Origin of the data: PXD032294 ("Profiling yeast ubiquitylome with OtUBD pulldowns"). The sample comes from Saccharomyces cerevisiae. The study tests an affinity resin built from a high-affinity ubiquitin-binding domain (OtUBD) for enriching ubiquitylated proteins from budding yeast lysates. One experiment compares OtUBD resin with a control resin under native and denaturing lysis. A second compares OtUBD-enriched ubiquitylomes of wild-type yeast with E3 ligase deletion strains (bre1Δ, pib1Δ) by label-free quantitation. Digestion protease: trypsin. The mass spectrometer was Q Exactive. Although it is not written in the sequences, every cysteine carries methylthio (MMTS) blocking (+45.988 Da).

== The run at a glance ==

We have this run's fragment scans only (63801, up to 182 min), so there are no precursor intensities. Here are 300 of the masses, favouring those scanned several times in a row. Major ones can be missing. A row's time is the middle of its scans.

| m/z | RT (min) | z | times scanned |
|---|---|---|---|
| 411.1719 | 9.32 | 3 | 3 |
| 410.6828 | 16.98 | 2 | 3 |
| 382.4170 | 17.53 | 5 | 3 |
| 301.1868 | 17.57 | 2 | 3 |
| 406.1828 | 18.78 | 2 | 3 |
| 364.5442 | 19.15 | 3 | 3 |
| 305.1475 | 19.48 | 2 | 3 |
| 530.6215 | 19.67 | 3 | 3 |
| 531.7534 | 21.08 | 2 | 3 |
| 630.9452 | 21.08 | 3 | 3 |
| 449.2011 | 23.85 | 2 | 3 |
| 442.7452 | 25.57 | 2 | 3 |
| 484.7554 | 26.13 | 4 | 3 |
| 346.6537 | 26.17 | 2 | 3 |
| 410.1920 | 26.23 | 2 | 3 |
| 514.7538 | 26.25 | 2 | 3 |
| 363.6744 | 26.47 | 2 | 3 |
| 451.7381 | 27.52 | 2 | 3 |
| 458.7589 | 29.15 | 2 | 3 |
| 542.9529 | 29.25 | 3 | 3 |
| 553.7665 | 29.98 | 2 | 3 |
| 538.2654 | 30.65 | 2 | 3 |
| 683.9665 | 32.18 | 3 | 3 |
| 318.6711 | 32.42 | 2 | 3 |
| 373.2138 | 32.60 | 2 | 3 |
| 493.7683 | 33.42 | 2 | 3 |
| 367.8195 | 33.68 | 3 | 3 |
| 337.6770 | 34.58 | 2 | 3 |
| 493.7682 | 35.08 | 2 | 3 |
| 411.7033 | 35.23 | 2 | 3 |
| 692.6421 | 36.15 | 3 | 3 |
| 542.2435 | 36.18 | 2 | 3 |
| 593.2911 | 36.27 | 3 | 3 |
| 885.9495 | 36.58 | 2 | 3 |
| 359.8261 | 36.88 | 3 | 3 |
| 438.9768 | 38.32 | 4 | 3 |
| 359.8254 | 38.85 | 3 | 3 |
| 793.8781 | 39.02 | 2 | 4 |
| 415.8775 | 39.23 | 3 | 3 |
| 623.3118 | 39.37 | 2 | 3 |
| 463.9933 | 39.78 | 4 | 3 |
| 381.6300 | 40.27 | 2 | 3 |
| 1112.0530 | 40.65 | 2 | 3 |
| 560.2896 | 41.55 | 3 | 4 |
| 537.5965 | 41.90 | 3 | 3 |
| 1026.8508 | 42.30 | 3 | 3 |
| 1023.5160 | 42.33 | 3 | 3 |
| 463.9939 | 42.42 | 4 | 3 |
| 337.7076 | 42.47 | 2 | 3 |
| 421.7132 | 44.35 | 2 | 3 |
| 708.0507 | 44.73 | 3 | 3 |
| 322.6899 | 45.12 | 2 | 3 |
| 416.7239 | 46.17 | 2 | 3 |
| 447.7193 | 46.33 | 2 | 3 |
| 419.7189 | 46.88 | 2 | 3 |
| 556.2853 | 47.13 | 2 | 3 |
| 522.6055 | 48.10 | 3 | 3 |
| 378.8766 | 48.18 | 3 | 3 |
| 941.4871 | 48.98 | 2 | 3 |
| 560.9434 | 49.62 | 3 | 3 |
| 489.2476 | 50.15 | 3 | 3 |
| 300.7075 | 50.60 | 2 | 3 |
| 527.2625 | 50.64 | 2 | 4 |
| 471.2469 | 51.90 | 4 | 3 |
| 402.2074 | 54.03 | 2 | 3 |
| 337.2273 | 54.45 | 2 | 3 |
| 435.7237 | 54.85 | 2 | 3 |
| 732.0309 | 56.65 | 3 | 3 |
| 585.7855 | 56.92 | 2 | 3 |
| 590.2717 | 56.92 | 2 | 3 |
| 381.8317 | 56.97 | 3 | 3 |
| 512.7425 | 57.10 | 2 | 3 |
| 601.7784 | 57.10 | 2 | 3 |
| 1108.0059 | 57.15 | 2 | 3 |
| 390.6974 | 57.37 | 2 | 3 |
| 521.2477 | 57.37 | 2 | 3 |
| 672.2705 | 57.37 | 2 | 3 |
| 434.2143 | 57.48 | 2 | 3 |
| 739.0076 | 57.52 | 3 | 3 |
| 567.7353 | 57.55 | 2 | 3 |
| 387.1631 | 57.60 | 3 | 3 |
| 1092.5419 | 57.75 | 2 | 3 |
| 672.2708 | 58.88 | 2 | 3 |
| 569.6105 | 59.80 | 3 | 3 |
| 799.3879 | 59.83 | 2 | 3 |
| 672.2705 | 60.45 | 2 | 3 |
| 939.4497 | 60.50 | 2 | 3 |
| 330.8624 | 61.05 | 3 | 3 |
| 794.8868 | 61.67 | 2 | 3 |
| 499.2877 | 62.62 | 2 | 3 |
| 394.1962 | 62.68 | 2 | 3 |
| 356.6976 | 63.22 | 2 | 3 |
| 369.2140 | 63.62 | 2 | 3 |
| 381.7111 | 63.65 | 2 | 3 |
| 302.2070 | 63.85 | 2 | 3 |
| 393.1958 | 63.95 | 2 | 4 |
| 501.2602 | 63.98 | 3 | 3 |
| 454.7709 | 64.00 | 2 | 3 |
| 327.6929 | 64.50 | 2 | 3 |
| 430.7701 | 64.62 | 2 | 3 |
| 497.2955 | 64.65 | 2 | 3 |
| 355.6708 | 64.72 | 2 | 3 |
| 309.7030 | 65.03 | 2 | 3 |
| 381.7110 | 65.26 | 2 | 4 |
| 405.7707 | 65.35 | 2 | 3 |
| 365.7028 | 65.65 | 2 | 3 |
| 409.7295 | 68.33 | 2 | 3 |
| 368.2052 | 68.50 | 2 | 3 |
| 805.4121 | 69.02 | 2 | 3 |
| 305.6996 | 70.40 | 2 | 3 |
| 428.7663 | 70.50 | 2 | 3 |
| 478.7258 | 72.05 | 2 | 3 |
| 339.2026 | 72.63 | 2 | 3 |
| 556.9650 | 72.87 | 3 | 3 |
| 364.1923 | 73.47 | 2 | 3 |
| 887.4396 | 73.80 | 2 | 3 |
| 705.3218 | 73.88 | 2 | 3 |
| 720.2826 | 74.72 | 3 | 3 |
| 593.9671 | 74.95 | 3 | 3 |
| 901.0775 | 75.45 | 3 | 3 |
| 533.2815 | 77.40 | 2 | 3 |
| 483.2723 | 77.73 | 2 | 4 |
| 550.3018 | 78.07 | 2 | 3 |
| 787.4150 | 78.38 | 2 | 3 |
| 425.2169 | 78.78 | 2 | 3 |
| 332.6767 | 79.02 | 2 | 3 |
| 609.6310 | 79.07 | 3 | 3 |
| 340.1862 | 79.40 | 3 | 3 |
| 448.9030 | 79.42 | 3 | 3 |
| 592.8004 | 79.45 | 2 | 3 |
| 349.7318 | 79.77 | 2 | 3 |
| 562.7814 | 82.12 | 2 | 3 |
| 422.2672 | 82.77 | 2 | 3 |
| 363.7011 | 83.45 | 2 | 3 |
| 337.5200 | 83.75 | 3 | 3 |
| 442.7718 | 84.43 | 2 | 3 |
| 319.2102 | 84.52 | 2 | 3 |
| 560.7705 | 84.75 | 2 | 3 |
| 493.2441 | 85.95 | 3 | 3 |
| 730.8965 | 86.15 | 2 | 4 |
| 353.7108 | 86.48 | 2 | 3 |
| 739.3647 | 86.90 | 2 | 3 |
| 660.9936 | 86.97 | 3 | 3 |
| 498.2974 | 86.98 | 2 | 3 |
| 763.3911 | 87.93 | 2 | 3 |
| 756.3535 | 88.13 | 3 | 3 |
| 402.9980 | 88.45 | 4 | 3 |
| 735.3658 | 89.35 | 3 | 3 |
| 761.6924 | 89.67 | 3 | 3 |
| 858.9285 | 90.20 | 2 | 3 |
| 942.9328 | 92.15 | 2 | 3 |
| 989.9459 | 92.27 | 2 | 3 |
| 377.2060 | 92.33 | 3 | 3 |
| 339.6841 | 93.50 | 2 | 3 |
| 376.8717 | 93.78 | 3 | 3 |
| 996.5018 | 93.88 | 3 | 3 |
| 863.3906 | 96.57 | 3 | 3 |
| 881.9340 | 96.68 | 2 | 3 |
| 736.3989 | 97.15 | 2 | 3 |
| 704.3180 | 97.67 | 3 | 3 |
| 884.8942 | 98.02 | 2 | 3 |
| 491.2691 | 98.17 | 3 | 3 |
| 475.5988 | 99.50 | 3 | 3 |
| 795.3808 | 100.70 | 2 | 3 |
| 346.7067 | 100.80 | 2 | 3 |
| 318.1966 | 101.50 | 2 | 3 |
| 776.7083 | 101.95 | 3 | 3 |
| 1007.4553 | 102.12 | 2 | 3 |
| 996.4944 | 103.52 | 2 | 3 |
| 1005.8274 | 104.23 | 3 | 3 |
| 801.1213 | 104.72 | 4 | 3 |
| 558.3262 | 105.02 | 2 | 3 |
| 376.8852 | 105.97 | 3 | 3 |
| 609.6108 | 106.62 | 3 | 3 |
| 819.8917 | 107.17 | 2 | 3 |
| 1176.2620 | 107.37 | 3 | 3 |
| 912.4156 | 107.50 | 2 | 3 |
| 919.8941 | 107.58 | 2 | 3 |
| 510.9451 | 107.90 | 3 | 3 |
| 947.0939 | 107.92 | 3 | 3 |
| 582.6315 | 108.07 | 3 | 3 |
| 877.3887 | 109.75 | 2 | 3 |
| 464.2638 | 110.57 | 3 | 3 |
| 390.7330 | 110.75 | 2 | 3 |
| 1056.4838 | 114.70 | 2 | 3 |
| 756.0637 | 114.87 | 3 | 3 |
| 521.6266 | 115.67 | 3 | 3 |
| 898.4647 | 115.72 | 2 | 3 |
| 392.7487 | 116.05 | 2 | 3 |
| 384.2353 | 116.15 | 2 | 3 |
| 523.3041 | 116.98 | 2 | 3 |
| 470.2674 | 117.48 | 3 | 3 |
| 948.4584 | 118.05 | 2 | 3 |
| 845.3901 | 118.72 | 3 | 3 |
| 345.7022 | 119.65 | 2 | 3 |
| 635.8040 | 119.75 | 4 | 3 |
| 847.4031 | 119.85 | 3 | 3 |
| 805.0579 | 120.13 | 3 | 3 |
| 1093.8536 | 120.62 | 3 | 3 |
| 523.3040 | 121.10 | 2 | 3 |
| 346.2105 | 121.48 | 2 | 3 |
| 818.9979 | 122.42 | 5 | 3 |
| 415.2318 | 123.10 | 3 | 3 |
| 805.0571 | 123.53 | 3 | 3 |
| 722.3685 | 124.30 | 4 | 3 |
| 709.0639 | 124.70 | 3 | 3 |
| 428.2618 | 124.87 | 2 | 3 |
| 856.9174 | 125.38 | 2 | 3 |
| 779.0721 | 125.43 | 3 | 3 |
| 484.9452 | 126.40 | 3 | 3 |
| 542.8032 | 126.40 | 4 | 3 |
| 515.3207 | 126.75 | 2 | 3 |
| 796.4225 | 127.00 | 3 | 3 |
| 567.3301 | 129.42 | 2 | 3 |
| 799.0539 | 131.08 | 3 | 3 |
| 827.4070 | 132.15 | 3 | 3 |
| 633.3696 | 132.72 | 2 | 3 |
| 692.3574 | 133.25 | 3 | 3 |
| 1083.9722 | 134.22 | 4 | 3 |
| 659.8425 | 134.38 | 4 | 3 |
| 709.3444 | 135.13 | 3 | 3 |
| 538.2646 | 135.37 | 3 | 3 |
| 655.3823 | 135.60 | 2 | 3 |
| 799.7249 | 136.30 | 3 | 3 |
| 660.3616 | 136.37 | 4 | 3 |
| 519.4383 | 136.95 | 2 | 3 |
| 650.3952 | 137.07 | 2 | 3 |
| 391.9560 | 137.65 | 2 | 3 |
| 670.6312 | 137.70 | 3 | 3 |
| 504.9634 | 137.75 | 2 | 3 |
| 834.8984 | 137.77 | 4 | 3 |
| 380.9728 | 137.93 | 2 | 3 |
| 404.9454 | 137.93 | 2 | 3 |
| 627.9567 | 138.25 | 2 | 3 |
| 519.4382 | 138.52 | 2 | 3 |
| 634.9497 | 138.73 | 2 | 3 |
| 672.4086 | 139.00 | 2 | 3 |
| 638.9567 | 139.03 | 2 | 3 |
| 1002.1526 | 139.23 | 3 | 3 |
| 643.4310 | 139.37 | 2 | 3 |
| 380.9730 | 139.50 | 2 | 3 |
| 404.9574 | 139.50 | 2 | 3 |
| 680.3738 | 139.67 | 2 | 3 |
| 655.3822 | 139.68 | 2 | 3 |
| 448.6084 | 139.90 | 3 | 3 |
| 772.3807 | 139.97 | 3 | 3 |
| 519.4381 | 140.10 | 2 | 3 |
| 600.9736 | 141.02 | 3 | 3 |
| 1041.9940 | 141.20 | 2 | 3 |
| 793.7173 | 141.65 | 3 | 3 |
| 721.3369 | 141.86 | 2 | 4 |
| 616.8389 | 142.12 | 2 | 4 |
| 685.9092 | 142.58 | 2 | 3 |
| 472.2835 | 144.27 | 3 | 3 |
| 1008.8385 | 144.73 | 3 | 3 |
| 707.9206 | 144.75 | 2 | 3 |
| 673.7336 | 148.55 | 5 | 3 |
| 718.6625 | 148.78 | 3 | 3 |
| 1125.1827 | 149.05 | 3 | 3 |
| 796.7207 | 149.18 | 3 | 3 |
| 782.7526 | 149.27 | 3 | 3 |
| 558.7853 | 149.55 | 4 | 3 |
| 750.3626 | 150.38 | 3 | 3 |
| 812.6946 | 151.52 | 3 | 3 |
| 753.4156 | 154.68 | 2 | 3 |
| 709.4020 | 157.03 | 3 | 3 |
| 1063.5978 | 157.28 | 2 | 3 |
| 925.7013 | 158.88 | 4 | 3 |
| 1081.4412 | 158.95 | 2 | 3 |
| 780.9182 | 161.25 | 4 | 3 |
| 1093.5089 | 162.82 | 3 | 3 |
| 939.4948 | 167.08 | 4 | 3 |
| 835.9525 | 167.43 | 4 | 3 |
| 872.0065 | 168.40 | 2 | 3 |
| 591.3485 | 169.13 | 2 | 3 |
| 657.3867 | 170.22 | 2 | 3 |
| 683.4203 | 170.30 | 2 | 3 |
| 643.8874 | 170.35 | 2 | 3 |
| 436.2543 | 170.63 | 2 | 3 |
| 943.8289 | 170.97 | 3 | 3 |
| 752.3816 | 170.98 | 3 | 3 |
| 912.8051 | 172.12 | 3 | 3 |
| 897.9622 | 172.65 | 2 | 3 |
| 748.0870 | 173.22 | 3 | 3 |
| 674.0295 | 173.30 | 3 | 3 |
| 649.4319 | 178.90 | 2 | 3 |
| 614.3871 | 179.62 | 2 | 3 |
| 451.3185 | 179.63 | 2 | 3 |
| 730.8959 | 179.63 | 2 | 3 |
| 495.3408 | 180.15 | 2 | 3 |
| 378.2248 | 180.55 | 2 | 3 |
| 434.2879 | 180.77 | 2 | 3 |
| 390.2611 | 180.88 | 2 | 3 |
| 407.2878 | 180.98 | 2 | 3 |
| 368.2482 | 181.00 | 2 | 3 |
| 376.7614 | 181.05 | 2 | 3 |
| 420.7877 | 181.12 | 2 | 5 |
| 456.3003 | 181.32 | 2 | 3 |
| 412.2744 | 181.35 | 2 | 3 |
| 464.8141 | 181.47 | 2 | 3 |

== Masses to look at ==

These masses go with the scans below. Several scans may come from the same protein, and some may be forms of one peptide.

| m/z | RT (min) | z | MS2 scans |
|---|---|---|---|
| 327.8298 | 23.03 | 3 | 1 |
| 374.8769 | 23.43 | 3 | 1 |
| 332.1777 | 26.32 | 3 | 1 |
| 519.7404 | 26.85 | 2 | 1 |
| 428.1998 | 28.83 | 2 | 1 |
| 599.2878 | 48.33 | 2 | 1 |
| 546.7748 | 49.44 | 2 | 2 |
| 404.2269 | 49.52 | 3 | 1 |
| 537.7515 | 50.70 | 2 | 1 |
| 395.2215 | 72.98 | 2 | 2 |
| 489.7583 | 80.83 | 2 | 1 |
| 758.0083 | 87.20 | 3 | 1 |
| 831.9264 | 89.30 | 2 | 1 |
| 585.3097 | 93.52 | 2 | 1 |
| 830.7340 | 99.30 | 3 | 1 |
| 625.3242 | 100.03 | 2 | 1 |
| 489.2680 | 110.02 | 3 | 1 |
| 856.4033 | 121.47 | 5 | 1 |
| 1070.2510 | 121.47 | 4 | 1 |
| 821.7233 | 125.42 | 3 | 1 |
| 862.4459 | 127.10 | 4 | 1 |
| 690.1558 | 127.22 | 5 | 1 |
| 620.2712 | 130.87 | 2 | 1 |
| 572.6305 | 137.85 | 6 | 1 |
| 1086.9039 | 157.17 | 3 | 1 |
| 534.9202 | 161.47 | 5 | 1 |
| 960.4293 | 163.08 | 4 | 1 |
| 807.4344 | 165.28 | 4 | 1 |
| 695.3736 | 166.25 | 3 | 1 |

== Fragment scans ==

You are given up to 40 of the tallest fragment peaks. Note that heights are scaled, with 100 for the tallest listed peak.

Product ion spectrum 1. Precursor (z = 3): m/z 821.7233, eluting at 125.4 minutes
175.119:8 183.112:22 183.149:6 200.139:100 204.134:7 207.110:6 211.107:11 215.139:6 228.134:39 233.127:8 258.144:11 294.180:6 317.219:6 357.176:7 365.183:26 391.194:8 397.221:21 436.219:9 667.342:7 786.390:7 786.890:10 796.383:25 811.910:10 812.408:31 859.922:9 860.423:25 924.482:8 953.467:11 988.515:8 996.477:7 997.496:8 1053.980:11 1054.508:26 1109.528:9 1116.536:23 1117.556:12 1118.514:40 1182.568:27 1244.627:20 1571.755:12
Proposed sequence: NLEDSWFFNKEEKEYISER, probability 99%
Source protein: High-affinity nicotinic acid transporter (TNA1, P53322)
Fragment ions: 175.119 (y1), 200.139 (a2), 211.107 (b2-NH3), 228.134 (b2), 258.144 (internal KE), 357.176 (b3), 391.194 (y3), 667.342 (y5), 786.390 (y12(2+)), 786.890 (y12(2+) M+1), 796.383 (y6), 859.922 (y13(2+)), 924.482 (y7), 996.477 (y15(2+)), 1053.980 (y16(2+)), 1118.514 (y17(2+)), 1182.568 (y9), 1571.755 (y12)

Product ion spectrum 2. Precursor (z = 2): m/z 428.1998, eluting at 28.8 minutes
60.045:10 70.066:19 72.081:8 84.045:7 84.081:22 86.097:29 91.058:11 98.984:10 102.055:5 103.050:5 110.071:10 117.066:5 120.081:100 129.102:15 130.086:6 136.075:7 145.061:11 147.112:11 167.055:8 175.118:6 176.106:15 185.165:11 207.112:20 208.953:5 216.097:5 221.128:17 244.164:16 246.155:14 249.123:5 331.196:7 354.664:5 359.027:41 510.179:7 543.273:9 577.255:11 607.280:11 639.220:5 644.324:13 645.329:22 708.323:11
Proposed sequence: FTM(+15.99)ESPK, probability 99%
Source protein: High-affinity nicotinic acid transporter (TNA1, P53322)
Fragment ions: 60.045 (imm. S), 70.066 (imm. P), 84.045 (imm. E-H2O), 84.081 (imm. K-NH3), 102.055 (imm. E), 120.081 (imm. F), 129.102 (y1-H2O), 130.086 (y1-NH3), 147.112 (y1), 221.128 (a2), 244.164 (y2), 249.123 (b2), 331.196 (y3), 354.664 (y6(2+)), 543.273 (y5-CH4SO), 644.324 (y6-CH4SO), 708.323 (y6)

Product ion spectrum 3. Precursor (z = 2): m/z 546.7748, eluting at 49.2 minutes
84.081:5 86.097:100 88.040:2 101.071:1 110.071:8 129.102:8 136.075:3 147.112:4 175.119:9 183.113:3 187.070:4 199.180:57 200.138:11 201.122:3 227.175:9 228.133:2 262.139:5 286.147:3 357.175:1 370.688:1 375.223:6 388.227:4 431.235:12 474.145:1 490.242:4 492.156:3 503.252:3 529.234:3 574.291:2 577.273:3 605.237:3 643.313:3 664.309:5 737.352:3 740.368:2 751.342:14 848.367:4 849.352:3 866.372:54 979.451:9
Proposed sequence: IIDSSSDLDK, probability 99%
Source protein: Leucine--tRNA ligase, cytoplasmic (CDC60, P26637)
Fragment ions: 84.081 (imm. K-NH3), 86.097 (imm. L/I), 88.040 (imm. D), 129.102 (y1-H2O), 147.112 (y1), 199.180 (a2), 227.175 (b2), 262.139 (y2), 375.223 (y3), 490.242 (y4), 577.273 (y5), 664.309 (y6), 751.342 (y7), 848.367 (y8-H2O), 849.352 (y8-NH3), 866.372 (y8), 979.451 (y9)

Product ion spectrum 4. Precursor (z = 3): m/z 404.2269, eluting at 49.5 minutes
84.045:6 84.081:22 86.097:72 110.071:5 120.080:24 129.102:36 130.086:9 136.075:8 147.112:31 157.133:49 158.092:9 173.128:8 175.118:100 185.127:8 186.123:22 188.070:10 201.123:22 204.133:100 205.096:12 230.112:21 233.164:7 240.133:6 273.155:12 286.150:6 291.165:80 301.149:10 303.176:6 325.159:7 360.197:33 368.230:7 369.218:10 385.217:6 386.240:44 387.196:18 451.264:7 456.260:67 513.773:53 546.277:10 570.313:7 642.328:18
Proposed sequence: ALDLRPGQGQR, probability 99%
Source protein: Cyclin-dependent kinase 1 (CDC28, P00546)
Fragment ions: 84.045 (imm. Q-NH3), 86.097 (imm. L/I), 157.133 (a2), 158.092 (y1-NH3), 175.118 (y1), 185.127 (b2), 286.150 (y2-NH3), 303.176 (y2), 360.197 (y3), 385.217 (internal DLR), 456.260 (y8(2+)), 513.773 (y9(2+)), 570.313 (y10(2+)), 642.328 (y6)

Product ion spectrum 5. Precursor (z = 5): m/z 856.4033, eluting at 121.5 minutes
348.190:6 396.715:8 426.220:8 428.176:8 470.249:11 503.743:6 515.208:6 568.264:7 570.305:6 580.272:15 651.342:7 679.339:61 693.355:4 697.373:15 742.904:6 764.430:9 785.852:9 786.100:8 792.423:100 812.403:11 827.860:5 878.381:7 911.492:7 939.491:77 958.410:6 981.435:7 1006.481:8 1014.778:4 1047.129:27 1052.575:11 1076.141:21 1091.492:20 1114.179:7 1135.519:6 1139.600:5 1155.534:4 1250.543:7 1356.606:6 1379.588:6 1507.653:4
Proposed sequence: HLVDDVLFISPTNDGSEEKPTEVTFQEDEGHDASLHNR, probability 99%
Source protein: High-affinity nicotinic acid transporter (TNA1, P53322)
Fragment ions: 348.190 (internal FIS), 396.715 (b7(2+)), 426.220 (y3), 428.176 (internal PTND), 470.249 (b8(2+)), 503.743 (y9(2+)), 568.264 (y10(2+)), 570.305 (b10(2+)), 580.272 (b5), 651.342 (a6), 679.339 (b6), 697.373 (y6), 764.430 (a7), 792.423 (b7), 812.403 (y7), 827.860 (y14(2+)), 878.381 (y15(2+)), 911.492 (a8), 939.491 (b8), 1006.481 (y9), 1014.778 (y27(3+)), 1047.129 (y28(3+)), 1052.575 (b9), 1076.141 (y29(3+)), 1091.492 (y19(2+)), 1135.519 (y10), 1139.600 (b10), 1155.534 (y20(2+)), 1250.543 (y11), 1356.606 (y24(2+)), 1379.588 (y12), 1507.653 (y13)

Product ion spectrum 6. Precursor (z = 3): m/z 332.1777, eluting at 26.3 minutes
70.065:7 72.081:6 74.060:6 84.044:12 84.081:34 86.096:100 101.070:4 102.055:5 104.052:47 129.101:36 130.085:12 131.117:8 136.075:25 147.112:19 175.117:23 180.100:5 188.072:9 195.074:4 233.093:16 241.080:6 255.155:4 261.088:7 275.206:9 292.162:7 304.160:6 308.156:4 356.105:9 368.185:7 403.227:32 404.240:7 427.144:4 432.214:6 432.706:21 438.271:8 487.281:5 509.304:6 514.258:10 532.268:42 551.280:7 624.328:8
Proposed sequence: LQEDAYKK, probability 98%
Source protein: UBX domain-containing protein 2 (UBX2, Q04228)
Fragment ions: 74.060 (y1(2+)), 84.044 (imm. E-H2O), 84.081 (imm. K-NH3), 86.096 (imm. L/I), 101.070 (imm. Q), 102.055 (imm. E), 129.101 (y1-H2O), 130.085 (y1-NH3), 136.075 (imm. Y), 147.112 (y1), 255.155 (y4(2+)), 275.206 (y2), 304.160 (y5-NH3(2+)), 368.185 (y6-H2O(2+)), 432.214 (y7-H2O(2+)), 432.706 (y7-NH3(2+)), 438.271 (y3), 509.304 (y4), 624.328 (y5)

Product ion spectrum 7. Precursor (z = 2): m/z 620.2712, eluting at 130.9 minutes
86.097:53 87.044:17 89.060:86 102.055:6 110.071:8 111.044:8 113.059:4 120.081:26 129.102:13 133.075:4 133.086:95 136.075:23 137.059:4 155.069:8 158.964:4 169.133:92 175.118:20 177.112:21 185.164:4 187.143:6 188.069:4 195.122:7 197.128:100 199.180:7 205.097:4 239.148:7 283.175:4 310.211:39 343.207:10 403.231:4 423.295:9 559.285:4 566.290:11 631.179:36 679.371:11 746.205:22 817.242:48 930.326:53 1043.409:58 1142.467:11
Proposed sequence: PVILADACCSR, probability 99%
Source protein: Pyruvate decarboxylase isozyme 1 (PDC1, P06169)
Fragment ions: 86.097 (imm. L/I), 169.133 (a2), 175.118 (y1), 197.128 (b2), 310.211 (b3), 423.295 (b4), 631.179 (y5), 746.205 (y6), 817.242 (y7), 930.326 (y8), 1043.409 (y9)

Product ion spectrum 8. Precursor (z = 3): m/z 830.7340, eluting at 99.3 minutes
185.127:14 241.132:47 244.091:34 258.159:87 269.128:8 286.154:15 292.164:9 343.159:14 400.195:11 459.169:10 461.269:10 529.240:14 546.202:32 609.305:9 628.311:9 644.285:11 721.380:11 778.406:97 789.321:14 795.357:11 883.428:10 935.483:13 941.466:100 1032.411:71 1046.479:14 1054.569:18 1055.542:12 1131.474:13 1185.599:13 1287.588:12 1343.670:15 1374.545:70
Proposed sequence: IAYKEDYYTGTMIYGPYKGEK, probability 99%
Source protein: Leucine--tRNA ligase, cytoplasmic (CDC60, P26637)
Fragment ions: 185.127 (b2), 461.269 (y4), 721.380 (y6), 778.406 (y7), 883.428 (b7), 941.466 (y8), 1046.479 (b8), 1054.569 (y9), 1185.599 (y10), 1287.588 (b11-H2O), 1343.670 (y12)

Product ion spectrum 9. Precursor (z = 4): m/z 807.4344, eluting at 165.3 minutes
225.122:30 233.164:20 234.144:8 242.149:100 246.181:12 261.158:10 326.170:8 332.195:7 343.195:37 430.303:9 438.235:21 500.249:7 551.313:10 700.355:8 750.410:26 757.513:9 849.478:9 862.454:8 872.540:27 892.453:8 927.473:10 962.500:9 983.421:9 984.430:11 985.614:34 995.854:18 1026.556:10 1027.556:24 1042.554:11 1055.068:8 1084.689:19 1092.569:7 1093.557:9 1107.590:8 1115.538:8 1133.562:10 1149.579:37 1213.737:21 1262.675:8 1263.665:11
Proposed sequence: LQTPIDM(+15.99)SLKPNDAESEKEVIDTILALVK, probability 90%
Source protein: Pyruvate decarboxylase isozyme 1 (PDC1, P06169)
Fragment ions: 225.122 (b2-NH3), 242.149 (b2), 246.181 (y2), 326.170 (b3-NH3), 343.195 (b3), 430.303 (y4), 757.513 (y7), 872.540 (y8), 985.614 (y9), 995.854 (y27(3+)), 1042.554 (y19(2+)), 1084.689 (y10), 1213.737 (y11)

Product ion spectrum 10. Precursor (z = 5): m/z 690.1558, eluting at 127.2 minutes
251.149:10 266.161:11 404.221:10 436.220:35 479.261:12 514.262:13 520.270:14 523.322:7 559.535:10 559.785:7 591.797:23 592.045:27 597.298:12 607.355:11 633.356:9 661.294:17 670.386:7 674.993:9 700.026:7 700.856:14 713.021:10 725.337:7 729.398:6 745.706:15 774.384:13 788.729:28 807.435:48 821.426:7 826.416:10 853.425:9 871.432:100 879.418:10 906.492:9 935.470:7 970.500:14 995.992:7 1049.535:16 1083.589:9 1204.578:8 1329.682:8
Proposed sequence: DLLHKPEYYGIKPEWIDHEIVPIM(+15.99)HTEK, probability 90%
Source protein: Leucine--tRNA ligase, cytoplasmic (CDC60, P26637)
Fragment ions: 251.149 (internal LH), 266.161 (internal HK), 404.221 (y7-CH4SO(2+)), 436.220 (y7(2+)), 479.261 (b4), 514.262 (y4), 597.298 (y5-CH4SO), 607.355 (b5), 661.294 (y5), 700.026 (b17(3+)), 729.398 (b12(2+)), 745.706 (b18(3+)), 774.384 (y6), 788.729 (b19(3+)), 807.435 (y7-CH4SO), 826.416 (b20(3+)), 853.425 (y7-H2O), 871.432 (y7), 935.470 (b15(2+)), 970.500 (y8), 1049.535 (b17(2+)), 1083.589 (y9), 1329.682 (b11)
Further peaks fit a co-eluting peptide: AAPVLAFPVDGPNSTIGGASTK (3+), giving 520.270 (y6), 523.322 (b6), 633.356 (y7), 1204.578 (y13)

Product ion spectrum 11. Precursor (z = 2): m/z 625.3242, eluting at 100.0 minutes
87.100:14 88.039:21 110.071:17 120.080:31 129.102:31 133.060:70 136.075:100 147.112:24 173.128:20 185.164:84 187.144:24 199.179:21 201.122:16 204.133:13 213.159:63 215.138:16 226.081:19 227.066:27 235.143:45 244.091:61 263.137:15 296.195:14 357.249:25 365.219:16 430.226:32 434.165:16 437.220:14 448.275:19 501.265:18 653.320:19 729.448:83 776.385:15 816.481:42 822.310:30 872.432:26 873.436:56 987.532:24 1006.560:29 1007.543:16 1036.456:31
Proposed sequence: DQW(+3.99)SPALTLSK, probability 90%
Source protein: Ubiquitin-conjugating enzyme E2 4 (UBC4, P15731) (or a close relative)
Fragment ions: 88.039 (a1), 129.102 (y1-H2O), 147.112 (y1), 226.081 (b2-H2O), 227.066 (b2-NH3), 244.091 (b2), 434.165 (b3), 448.275 (y4), 729.448 (y7), 816.481 (y8), 1006.560 (y9)

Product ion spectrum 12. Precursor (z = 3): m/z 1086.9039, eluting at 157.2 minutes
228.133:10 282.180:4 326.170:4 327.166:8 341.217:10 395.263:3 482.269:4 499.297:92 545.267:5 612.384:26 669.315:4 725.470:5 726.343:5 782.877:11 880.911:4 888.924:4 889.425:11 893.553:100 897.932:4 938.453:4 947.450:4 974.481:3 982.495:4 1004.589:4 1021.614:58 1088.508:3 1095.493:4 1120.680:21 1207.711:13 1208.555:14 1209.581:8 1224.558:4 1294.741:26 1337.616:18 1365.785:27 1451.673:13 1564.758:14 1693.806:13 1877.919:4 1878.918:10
Proposed sequence: NLLTEGEHSNIENLETVASSVQPALIPNIR, probability 99%
Source protein: Protein STE5 (STE5, P32917)
Fragment ions: 228.133 (b2), 282.180 (internal PAL), 341.217 (b3), 395.263 (internal PALI), 482.269 (y4-NH3), 499.297 (y4), 612.384 (y5), 669.315 (b12(2+)), 725.470 (y6), 726.343 (b13(2+)), 782.877 (b14(2+)), 888.924 (b16-H2O(2+)), 889.425 (b16-NH3(2+)), 893.553 (y8), 897.932 (b16(2+)), 938.453 (b17-H2O(2+)), 947.450 (b17(2+)), 974.481 (b18-NH3(2+)), 1004.589 (y9-NH3), 1021.614 (y9), 1095.493 (b10), 1120.680 (y10), 1207.711 (y11), 1294.741 (y12), 1337.616 (b12), 1365.785 (y13), 1451.673 (b13), 1564.758 (b14), 1693.806 (b15)

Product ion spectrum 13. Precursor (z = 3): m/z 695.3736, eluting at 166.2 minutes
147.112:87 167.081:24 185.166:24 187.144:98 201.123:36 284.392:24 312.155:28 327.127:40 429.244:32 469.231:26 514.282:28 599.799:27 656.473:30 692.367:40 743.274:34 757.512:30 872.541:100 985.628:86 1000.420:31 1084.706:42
Relative to scan 9, this peptide measures about 1142.61 Da lighter. The peaks in common include that scan's y7, y8, y9 and y10.
Proposed sequence: PNDAESEKEVIDTILALVK, probability 90%
Source protein: Pyruvate decarboxylase isozyme 1 (PDC1, P06169)
Fragment ions: 147.112 (y1), 327.127 (b3), 656.473 (y6), 743.274 (b7), 757.512 (y7), 872.541 (y8), 985.628 (y9), 1000.420 (b9), 1084.706 (y10)

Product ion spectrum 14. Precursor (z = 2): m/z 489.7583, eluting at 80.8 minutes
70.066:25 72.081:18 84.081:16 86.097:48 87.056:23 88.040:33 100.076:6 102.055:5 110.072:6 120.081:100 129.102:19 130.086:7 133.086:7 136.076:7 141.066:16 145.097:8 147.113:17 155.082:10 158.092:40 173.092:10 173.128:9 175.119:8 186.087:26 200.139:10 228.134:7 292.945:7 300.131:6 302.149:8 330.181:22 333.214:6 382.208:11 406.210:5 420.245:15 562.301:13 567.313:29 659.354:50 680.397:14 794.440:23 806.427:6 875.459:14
Proposed sequence: ATFPGVQMK, probability 99%
Source protein: Pyruvate decarboxylase isozyme 1 (PDC1, P06169) (or a close relative)
Fragment ions: 70.066 (imm. P), 72.081 (imm. V), 84.081 (imm. K-NH3), 120.081 (imm. F), 129.102 (y1-H2O), 130.086 (y1-NH3), 145.097 (a2), 147.113 (y1), 155.082 (b2-H2O), 173.092 (b2), 200.139 (internal VQ-CO), 228.134 (internal VQ), 302.149 (b3-H2O), 330.181 (y6(2+)), 382.208 (internal PGVQ), 406.210 (y3), 562.301 (y5), 659.354 (y6), 806.427 (y7)

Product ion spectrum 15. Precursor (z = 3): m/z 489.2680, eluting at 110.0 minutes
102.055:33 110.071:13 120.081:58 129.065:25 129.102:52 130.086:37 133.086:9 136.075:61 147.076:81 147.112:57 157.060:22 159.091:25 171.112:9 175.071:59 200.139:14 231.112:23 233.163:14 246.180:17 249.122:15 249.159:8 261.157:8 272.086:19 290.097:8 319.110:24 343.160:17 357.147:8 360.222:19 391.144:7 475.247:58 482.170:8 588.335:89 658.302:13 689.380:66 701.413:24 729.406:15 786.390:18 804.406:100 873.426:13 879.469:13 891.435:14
Proposed sequence: none found

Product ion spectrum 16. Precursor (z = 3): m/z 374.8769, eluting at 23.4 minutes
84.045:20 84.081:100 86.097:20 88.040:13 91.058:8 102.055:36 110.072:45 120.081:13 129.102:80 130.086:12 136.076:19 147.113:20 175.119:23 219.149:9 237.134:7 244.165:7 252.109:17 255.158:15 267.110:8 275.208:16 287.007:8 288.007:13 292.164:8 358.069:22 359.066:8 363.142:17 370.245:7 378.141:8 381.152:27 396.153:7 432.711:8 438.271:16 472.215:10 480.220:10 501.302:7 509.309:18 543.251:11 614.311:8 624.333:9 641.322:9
Compared with scan 6, this peptide measures about 128.10 Da heavier. Recurring here: scan 6's y1, y2, y3, y4, y4(2+) and y5.
Proposed sequence: KLQEDAYKK, probability 99%
Source protein: UBX domain-containing protein 2 (UBX2, Q04228)
Fragment ions: 84.045 (imm. E-H2O), 84.081 (imm. K-NH3), 86.097 (imm. L/I), 88.040 (imm. D), 102.055 (imm. E), 129.102 (y1-H2O), 130.086 (y1-NH3), 136.076 (imm. Y), 147.113 (y1), 255.158 (y4(2+)), 275.208 (y2), 370.245 (b3), 432.711 (y7-NH3(2+)), 438.271 (y3), 509.309 (y4), 614.311 (b5), 624.333 (y5)

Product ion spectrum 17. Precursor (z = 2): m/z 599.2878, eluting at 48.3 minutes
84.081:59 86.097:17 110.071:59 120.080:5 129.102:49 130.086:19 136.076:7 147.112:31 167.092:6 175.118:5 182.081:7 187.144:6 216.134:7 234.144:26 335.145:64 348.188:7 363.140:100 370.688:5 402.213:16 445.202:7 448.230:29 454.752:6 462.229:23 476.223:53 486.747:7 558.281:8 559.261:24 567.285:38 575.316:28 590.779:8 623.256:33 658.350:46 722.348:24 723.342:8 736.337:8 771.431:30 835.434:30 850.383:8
Proposed sequence: AN(-17.03)GHLM(+15.99)LNNSK, probability 70%
Source protein: Leucine--tRNA ligase, cytoplasmic (CDC60, P26637), if the peptide is right
Fragment ions: 84.081 (imm. K-NH3), 86.097 (imm. L/I), 110.071 (imm. H), 129.102 (y1-H2O), 130.086 (y1-NH3), 147.112 (y1), 216.134 (y2-H2O), 234.144 (y2), 335.145 (a4), 348.188 (y3), 363.140 (b4), 445.202 (y4-NH3), 448.230 (a5), 454.752 (y8-CH4SO(2+)), 462.229 (y4), 476.223 (b5), 486.747 (y8(2+)), 558.281 (y5-NH3), 559.261 (b6-CH4SO), 567.285 (parent-CH4SO(2+)), 575.316 (y5), 590.779 (parent-NH3(2+)), 623.256 (b6), 658.350 (y6-CH4SO), 722.348 (y6), 736.337 (b7), 771.431 (y7-CH4SO), 835.434 (y7), 850.383 (b8)

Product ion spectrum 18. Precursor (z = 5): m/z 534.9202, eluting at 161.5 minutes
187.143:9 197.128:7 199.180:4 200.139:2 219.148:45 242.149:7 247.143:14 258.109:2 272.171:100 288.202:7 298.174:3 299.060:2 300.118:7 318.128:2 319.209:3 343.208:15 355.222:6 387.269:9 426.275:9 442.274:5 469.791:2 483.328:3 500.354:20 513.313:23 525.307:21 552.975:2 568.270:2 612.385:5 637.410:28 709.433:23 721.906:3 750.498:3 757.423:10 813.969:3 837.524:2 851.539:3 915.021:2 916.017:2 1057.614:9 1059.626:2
Proposed sequence: FVLQKLLTTIADAAKGYKPVAVPAR, probability 99%
Source protein: Pyruvate decarboxylase isozyme 1 (PDC1, P06169)
Fragment ions: 219.148 (a2), 247.143 (b2), 258.109 (internal ADA), 343.208 (y3), 355.222 (y7(2+)), 442.274 (y4), 483.328 (internal LQKL), 513.313 (y5), 612.385 (y6), 709.433 (y7), 721.906 (y14(2+)), 757.423 (y15(2+)), 813.969 (y16(2+)), 837.524 (y8), 915.021 (y18(2+)), 1057.614 (y10)

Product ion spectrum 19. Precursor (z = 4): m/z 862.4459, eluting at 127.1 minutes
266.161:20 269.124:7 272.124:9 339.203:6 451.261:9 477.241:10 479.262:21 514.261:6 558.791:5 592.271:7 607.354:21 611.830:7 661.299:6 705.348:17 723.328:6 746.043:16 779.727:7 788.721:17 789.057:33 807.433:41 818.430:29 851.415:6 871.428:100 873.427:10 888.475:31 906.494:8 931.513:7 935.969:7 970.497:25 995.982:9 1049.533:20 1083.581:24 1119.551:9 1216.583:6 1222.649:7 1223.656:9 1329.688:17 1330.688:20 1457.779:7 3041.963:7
The same neutral mass as scan 10, in a different charge state and at about the same time. The peaks in common include scan 10's b11, b17(2+), b19(3+), y4, y5, y7, y8 and y9.
Proposed sequence: DLLHKPEYYGIKPEWIDHEIVPIM(+15.99)HTEK, probability 90%
Source protein: Leucine--tRNA ligase, cytoplasmic (CDC60, P26637)
Fragment ions: 266.161 (internal HK), 477.241 (y8-NH3(2+)), 479.262 (b4), 514.261 (y4), 607.354 (b5), 661.299 (y5), 723.328 (internal PEYYGI), 788.721 (b19(3+)), 789.057 (b19(3+) M+1), 807.433 (y7-CH4SO), 871.428 (y7), 873.427 (y14-H2O(2+)), 970.497 (y8), 1049.533 (b17(2+)), 1083.581 (y9), 1216.583 (b10), 1329.688 (b11), 1330.688 (b11 M+1), 1457.779 (b12)

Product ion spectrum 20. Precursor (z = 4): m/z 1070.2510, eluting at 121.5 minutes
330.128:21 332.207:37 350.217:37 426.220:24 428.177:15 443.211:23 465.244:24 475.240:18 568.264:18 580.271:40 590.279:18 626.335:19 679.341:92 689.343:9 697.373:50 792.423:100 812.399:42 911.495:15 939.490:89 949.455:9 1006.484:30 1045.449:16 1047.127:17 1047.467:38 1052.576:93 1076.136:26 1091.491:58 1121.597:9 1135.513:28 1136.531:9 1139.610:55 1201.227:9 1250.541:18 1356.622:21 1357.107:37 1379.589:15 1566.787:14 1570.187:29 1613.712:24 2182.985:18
The same neutral mass as scan 5, at another charge and at about the same time. Recurring here: that scan's y10, y10(2+), y11, y12, y19(2+), y24(2+), y28(3+) and y29(3+).
Proposed sequence: HLVDDVLFISPTNDGSEEKPTEVTFQEDEGHDASLHNR, probability 99%
Source protein: High-affinity nicotinic acid transporter (TNA1, P53322)
Fragment ions: 330.128 (internal VDD), 332.207 (b3-H2O), 350.217 (b3), 426.220 (y3), 428.177 (internal PTND), 443.211 (internal LVDD), 465.244 (b4), 475.240 (y8(2+)), 568.264 (y10(2+)), 580.271 (b5), 626.335 (y5), 679.341 (b6), 697.373 (y6), 792.423 (b7), 812.399 (y7), 911.495 (a8), 939.490 (b8), 949.455 (y8), 1006.484 (y9), 1047.127 (y28(3+)), 1047.467 (y28(3+) M+1), 1052.576 (b9), 1076.136 (y29(3+)), 1091.491 (y19(2+)), 1121.597 (b10-H2O), 1135.513 (y10), 1139.610 (b10), 1250.541 (y11), 1356.622 (y24(2+)), 1379.589 (y12), 1566.787 (b14), 1570.187 (y28(2+)), 1613.712 (y29(2+))

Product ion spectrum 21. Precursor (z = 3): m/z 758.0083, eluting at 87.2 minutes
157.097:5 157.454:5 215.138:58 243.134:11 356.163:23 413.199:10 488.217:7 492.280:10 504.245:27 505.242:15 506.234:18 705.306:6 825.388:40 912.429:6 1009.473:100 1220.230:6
Proposed sequence: EIMATTTDDDGIPSPSHPMEK, probability 90%
Source protein: High-affinity nicotinic acid transporter (TNA1, P53322)
Fragment ions: 215.138 (a2), 243.134 (b2), 356.163 (b3-H2O), 413.199 (y7(2+)), 504.245 (y4), 505.242 (y9(2+)), 506.234 (internal PSPSH), 825.388 (y7), 912.429 (y8), 1009.473 (y9)

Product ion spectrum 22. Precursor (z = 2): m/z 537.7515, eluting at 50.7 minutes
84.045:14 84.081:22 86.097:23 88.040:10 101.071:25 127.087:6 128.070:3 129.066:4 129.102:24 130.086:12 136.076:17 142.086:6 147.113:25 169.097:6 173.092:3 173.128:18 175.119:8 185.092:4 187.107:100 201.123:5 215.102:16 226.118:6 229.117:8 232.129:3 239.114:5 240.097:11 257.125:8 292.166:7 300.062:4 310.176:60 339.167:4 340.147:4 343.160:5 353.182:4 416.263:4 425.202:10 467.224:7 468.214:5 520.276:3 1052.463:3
Proposed sequence: unidentified

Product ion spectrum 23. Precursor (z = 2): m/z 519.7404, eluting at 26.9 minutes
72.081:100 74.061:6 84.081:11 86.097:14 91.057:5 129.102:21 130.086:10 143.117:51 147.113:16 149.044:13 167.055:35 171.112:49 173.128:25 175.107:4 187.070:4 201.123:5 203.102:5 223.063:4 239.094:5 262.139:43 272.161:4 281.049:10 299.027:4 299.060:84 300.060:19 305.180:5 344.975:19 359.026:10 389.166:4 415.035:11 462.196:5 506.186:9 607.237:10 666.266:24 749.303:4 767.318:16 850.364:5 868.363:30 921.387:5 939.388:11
Proposed sequence: VATTGEW(+31.99)DK, probability 90%
Source protein: Pyruvate decarboxylase isozyme 1 (PDC1, P06169)
Fragment ions: 72.081 (imm. V), 74.061 (imm. T), 84.081 (imm. K-NH3), 129.102 (y1-H2O), 130.086 (y1-NH3), 143.117 (a2), 147.113 (y1), 171.112 (b2), 175.107 (internal TT-CO), 187.070 (internal GE), 203.102 (internal TT), 262.139 (y2), 272.161 (b3), 389.166 (internal TTGE), 462.196 (y3-H2O), 506.186 (internal TGEW(+31.99)), 666.266 (y5), 749.303 (y6-H2O), 767.318 (y6), 850.364 (y7-H2O), 868.363 (y7), 921.387 (y8-H2O), 939.388 (y8)

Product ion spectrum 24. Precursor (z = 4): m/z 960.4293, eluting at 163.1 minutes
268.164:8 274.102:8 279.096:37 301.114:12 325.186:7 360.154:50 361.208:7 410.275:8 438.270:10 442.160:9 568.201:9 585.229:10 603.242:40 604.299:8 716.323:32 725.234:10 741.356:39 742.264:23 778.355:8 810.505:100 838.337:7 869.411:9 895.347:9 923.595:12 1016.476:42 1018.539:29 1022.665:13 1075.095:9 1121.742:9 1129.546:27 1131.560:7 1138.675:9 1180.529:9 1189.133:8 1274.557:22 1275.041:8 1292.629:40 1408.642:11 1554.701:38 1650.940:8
Proposed sequence: DYYGNEIGPLGISADQM(+15.99)TDEVFDYIFQHQDDVK, probability 90%
Source protein: Leucine--tRNA ligase, cytoplasmic (CDC60, P26637)
Fragment ions: 268.164 (internal IGP), 274.102 (internal SAD), 279.096 (b2), 301.114 (internal GNE), 325.186 (internal GPLG), 361.208 (y3), 442.160 (b3), 604.299 (y5), 725.234 (b6-NH3), 741.356 (y6), 742.264 (b6), 838.337 (b7-NH3), 869.411 (y7), 895.347 (b8-NH3), 1016.476 (y8), 1129.546 (y9), 1292.629 (b12), 1554.701 (y12)

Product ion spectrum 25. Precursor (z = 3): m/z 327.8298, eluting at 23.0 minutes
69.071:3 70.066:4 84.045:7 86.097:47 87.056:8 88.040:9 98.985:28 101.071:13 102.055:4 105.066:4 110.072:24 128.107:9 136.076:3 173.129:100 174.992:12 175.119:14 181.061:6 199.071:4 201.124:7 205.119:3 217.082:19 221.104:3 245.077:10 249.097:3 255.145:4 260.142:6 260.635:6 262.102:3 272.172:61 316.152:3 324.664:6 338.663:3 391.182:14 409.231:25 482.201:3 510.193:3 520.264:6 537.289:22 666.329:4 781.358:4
Proposed sequence: SIDEQHPR, probability 99%
Source protein: Pyruvate decarboxylase isozyme 1 (PDC1, P06169) (or a close relative)
Fragment ions: 70.066 (imm. P), 84.045 (imm. E-H2O), 86.097 (imm. L/I), 88.040 (imm. D), 101.071 (imm. Q), 102.055 (imm. E), 110.072 (imm. H), 173.129 (a2), 175.119 (y1), 201.124 (b2), 205.119 (y3(2+)), 217.082 (internal DE-CO), 245.077 (internal DE), 255.145 (y2-NH3), 260.635 (y4-NH3(2+)), 272.172 (y2), 316.152 (b3), 324.664 (y5-H2O(2+)), 391.182 (y6(2+)), 409.231 (y3), 510.193 (internal DEQH), 520.264 (y4-NH3), 537.289 (y4), 666.329 (y5), 781.358 (y6)

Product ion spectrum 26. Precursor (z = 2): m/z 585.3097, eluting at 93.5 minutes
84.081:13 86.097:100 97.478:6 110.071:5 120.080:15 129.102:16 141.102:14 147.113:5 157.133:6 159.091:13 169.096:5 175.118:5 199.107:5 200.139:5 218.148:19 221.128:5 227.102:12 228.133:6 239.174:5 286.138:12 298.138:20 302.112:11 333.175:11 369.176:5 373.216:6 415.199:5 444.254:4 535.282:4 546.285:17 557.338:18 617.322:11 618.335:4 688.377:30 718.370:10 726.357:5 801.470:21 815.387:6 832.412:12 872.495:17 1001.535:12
Proposed sequence: (-17.03)-QLLNTANVDAK, probability 99%
Source protein: ADP-ribosylation factor GTPase-activating protein GLO3 (GLO3, P38682)
Fragment ions: 84.081 (imm. K-NH3), 86.097 (imm. L/I), 129.102 (y1-H2O), 147.113 (y1), 200.139 (y2-H2O), 218.148 (y2), 286.138 (internal VDA), 333.175 (y3), 535.282 (b5-H2O), 546.285 (y5), 617.322 (y6), 718.370 (y7), 815.387 (y8-NH3), 832.412 (y8)

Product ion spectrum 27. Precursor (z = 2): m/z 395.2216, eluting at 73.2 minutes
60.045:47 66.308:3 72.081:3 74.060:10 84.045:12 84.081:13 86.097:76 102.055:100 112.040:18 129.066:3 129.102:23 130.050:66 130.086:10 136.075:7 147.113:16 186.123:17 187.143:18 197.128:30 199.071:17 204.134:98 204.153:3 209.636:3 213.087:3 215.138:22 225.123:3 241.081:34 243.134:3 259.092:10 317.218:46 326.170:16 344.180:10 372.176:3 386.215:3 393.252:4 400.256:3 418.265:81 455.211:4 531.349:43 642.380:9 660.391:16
Proposed sequence: (+42.01)-SEITLGK, probability 99%
Source protein: Pyruvate decarboxylase isozyme 1 (PDC1, P06169) (or a close relative)
Fragment ions: 60.045 (imm. S), 74.060 (imm. T), 84.045 (imm. E-H2O), 84.081 (imm. K-NH3), 86.097 (imm. L/I), 102.055 (a1), 129.102 (y1-H2O), 130.050 (b1), 130.086 (y1-NH3), 147.113 (y1), 186.123 (y2-H2O), 187.143 (internal IT-CO), 197.128 (internal IT-H2O), 204.134 (y2), 209.636 (y4(2+)), 215.138 (internal IT), 225.123 (internal EI-H2O), 241.081 (b2-H2O), 243.134 (internal EI), 259.092 (b2), 317.218 (y3), 344.180 (a3), 372.176 (b3), 386.215 (parent-H2O(2+)), 400.256 (y4-H2O), 418.265 (y4), 455.211 (b4-H2O), 531.349 (y5), 642.380 (y6-H2O), 660.391 (y6)

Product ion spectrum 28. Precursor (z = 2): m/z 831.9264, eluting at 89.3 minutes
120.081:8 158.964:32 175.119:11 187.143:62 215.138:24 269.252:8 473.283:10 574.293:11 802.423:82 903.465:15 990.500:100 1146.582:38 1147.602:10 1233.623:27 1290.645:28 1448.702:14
Proposed sequence: TISAGSGVSTPTMALNR, probability 99%
Source protein: Protein ECM30 (ECM30, Q06673)
Fragment ions: 175.119 (y1), 187.143 (a2), 215.138 (b2), 473.283 (y4), 802.423 (y7), 903.465 (y8), 990.500 (y9), 1146.582 (y11), 1233.623 (y12), 1290.645 (y13), 1448.702 (y15)

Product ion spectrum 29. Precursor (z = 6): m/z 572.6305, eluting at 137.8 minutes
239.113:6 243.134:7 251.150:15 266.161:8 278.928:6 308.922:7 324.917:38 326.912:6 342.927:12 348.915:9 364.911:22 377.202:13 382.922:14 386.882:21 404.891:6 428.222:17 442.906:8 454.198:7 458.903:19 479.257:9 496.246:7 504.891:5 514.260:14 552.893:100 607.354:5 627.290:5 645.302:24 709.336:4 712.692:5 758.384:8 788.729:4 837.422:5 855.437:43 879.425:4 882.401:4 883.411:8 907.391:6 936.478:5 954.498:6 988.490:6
Against scan 10, this peptide measures about 16.00 Da lighter. The peaks in common include that scan's b4, b5, b19(3+) and y4. Moved by the same mass, divided by the ion's charge: scan 10's y5 to 645.302, y6 to 758.384, y7 to 855.437, y7(2+) to 428.222, y8 to 954.498.
Proposed sequence: DLLHKPEYYGIKPEWIDHEIVPIMHTEK, probability 90%
Source protein: Leucine--tRNA ligase, cytoplasmic (CDC60, P26637)
Fragment ions: 377.202 (y3), 428.222 (y7(2+)), 479.257 (b4), 496.246 (y4-H2O), 514.260 (y4), 607.354 (b5), 627.290 (y5-H2O), 645.302 (y5), 709.336 (internal PIMHTE), 758.384 (y6), 788.729 (b19(3+)), 837.422 (y7-H2O), 855.437 (y7), 954.498 (y8)

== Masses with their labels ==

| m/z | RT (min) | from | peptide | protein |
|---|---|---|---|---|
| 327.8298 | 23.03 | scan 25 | SIDEQHPR | PDC1 (or a close relative) |
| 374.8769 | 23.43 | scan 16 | KLQEDAYKK | UBX2 |
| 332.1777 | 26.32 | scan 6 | LQEDAYKK | UBX2 |
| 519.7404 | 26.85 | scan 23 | VATTGEW(+31.99)DK | PDC1 |
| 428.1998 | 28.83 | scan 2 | FTM(+15.99)ESPK | TNA1 |
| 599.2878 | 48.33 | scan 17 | AN(-17.03)GHLM(+15.99)LNNSK (uncertain) | CDC60, if the peptide is right |
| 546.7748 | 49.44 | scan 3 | IIDSSSDLDK | CDC60 |
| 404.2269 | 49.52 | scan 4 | ALDLRPGQGQR | CDC28 |
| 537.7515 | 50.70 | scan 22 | unknown | - |
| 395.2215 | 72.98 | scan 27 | (+42.01)-SEITLGK | PDC1 (or a close relative) |
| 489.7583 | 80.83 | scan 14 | ATFPGVQMK | PDC1 (or a close relative) |
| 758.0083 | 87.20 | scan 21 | EIMATTTDDDGIPSPSHPMEK | TNA1 |
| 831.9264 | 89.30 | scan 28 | TISAGSGVSTPTMALNR | ECM30 |
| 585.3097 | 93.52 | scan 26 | (-17.03)-QLLNTANVDAK | GLO3 |
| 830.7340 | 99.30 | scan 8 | IAYKEDYYTGTMIYGPYKGEK | CDC60 |
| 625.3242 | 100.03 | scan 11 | DQW(+3.99)SPALTLSK | UBC4 (or a close relative) |
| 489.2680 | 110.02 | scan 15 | unknown | - |
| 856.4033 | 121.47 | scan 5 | HLVDDVLFISPTNDGSEEKPTEVTFQEDEGHDASLHNR | TNA1 |
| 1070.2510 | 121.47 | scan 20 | HLVDDVLFISPTNDGSEEKPTEVTFQEDEGHDASLHNR | TNA1 |
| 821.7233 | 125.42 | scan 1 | NLEDSWFFNKEEKEYISER | TNA1 |
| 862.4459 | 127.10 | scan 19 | DLLHKPEYYGIKPEWIDHEIVPIM(+15.99)HTEK | CDC60 |
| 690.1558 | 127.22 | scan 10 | DLLHKPEYYGIKPEWIDHEIVPIM(+15.99)HTEK | CDC60 |
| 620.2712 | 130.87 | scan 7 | PVILADACCSR | PDC1 |
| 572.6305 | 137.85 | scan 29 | DLLHKPEYYGIKPEWIDHEIVPIMHTEK | CDC60 |
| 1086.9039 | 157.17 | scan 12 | NLLTEGEHSNIENLETVASSVQPALIPNIR | STE5 |
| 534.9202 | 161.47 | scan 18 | FVLQKLLTTIADAAKGYKPVAVPAR | PDC1 |
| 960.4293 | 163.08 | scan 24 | DYYGNEIGPLGISADQM(+15.99)TDEVFDYIFQHQDDVK | CDC60 |
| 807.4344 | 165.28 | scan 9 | LQTPIDM(+15.99)SLKPNDAESEKEVIDTILALVK | PDC1 |
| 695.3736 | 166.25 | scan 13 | PNDAESEKEVIDTILALVK | PDC1 |

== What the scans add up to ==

- Scans 1, 2, 5, 20 and 21: 4 peptides of High-affinity nicotinic acid transporter (TNA1, P53322). These scans cover residues 5-49, 62-82 and 274-292 of its 534 residues.
- Scans 3, 8, 10, 19, 24 and 29: 4 peptides of Leucine--tRNA ligase, cytoplasmic (CDC60, P26637). These scans cover residues 295-304, 425-452, 482-502 and 629-661 of its 1090 residues. Scan 17 may belong here too.
- Scans 6 and 16: 2 peptides of UBX domain-containing protein 2 (UBX2, Q04228). These scans cover residues 373-381 of its 584 residues.
- Scans 7, 9, 13, 14, 18, 23, 25 and 27: 8 peptides of Pyruvate decarboxylase isozyme 1 (PDC1, P06169). These scans cover residues 2-8, 181-209, 214-224, 251-258, 319-352 and 512-520 of its 563 residues. 3 of the peptides could also come from a close relative.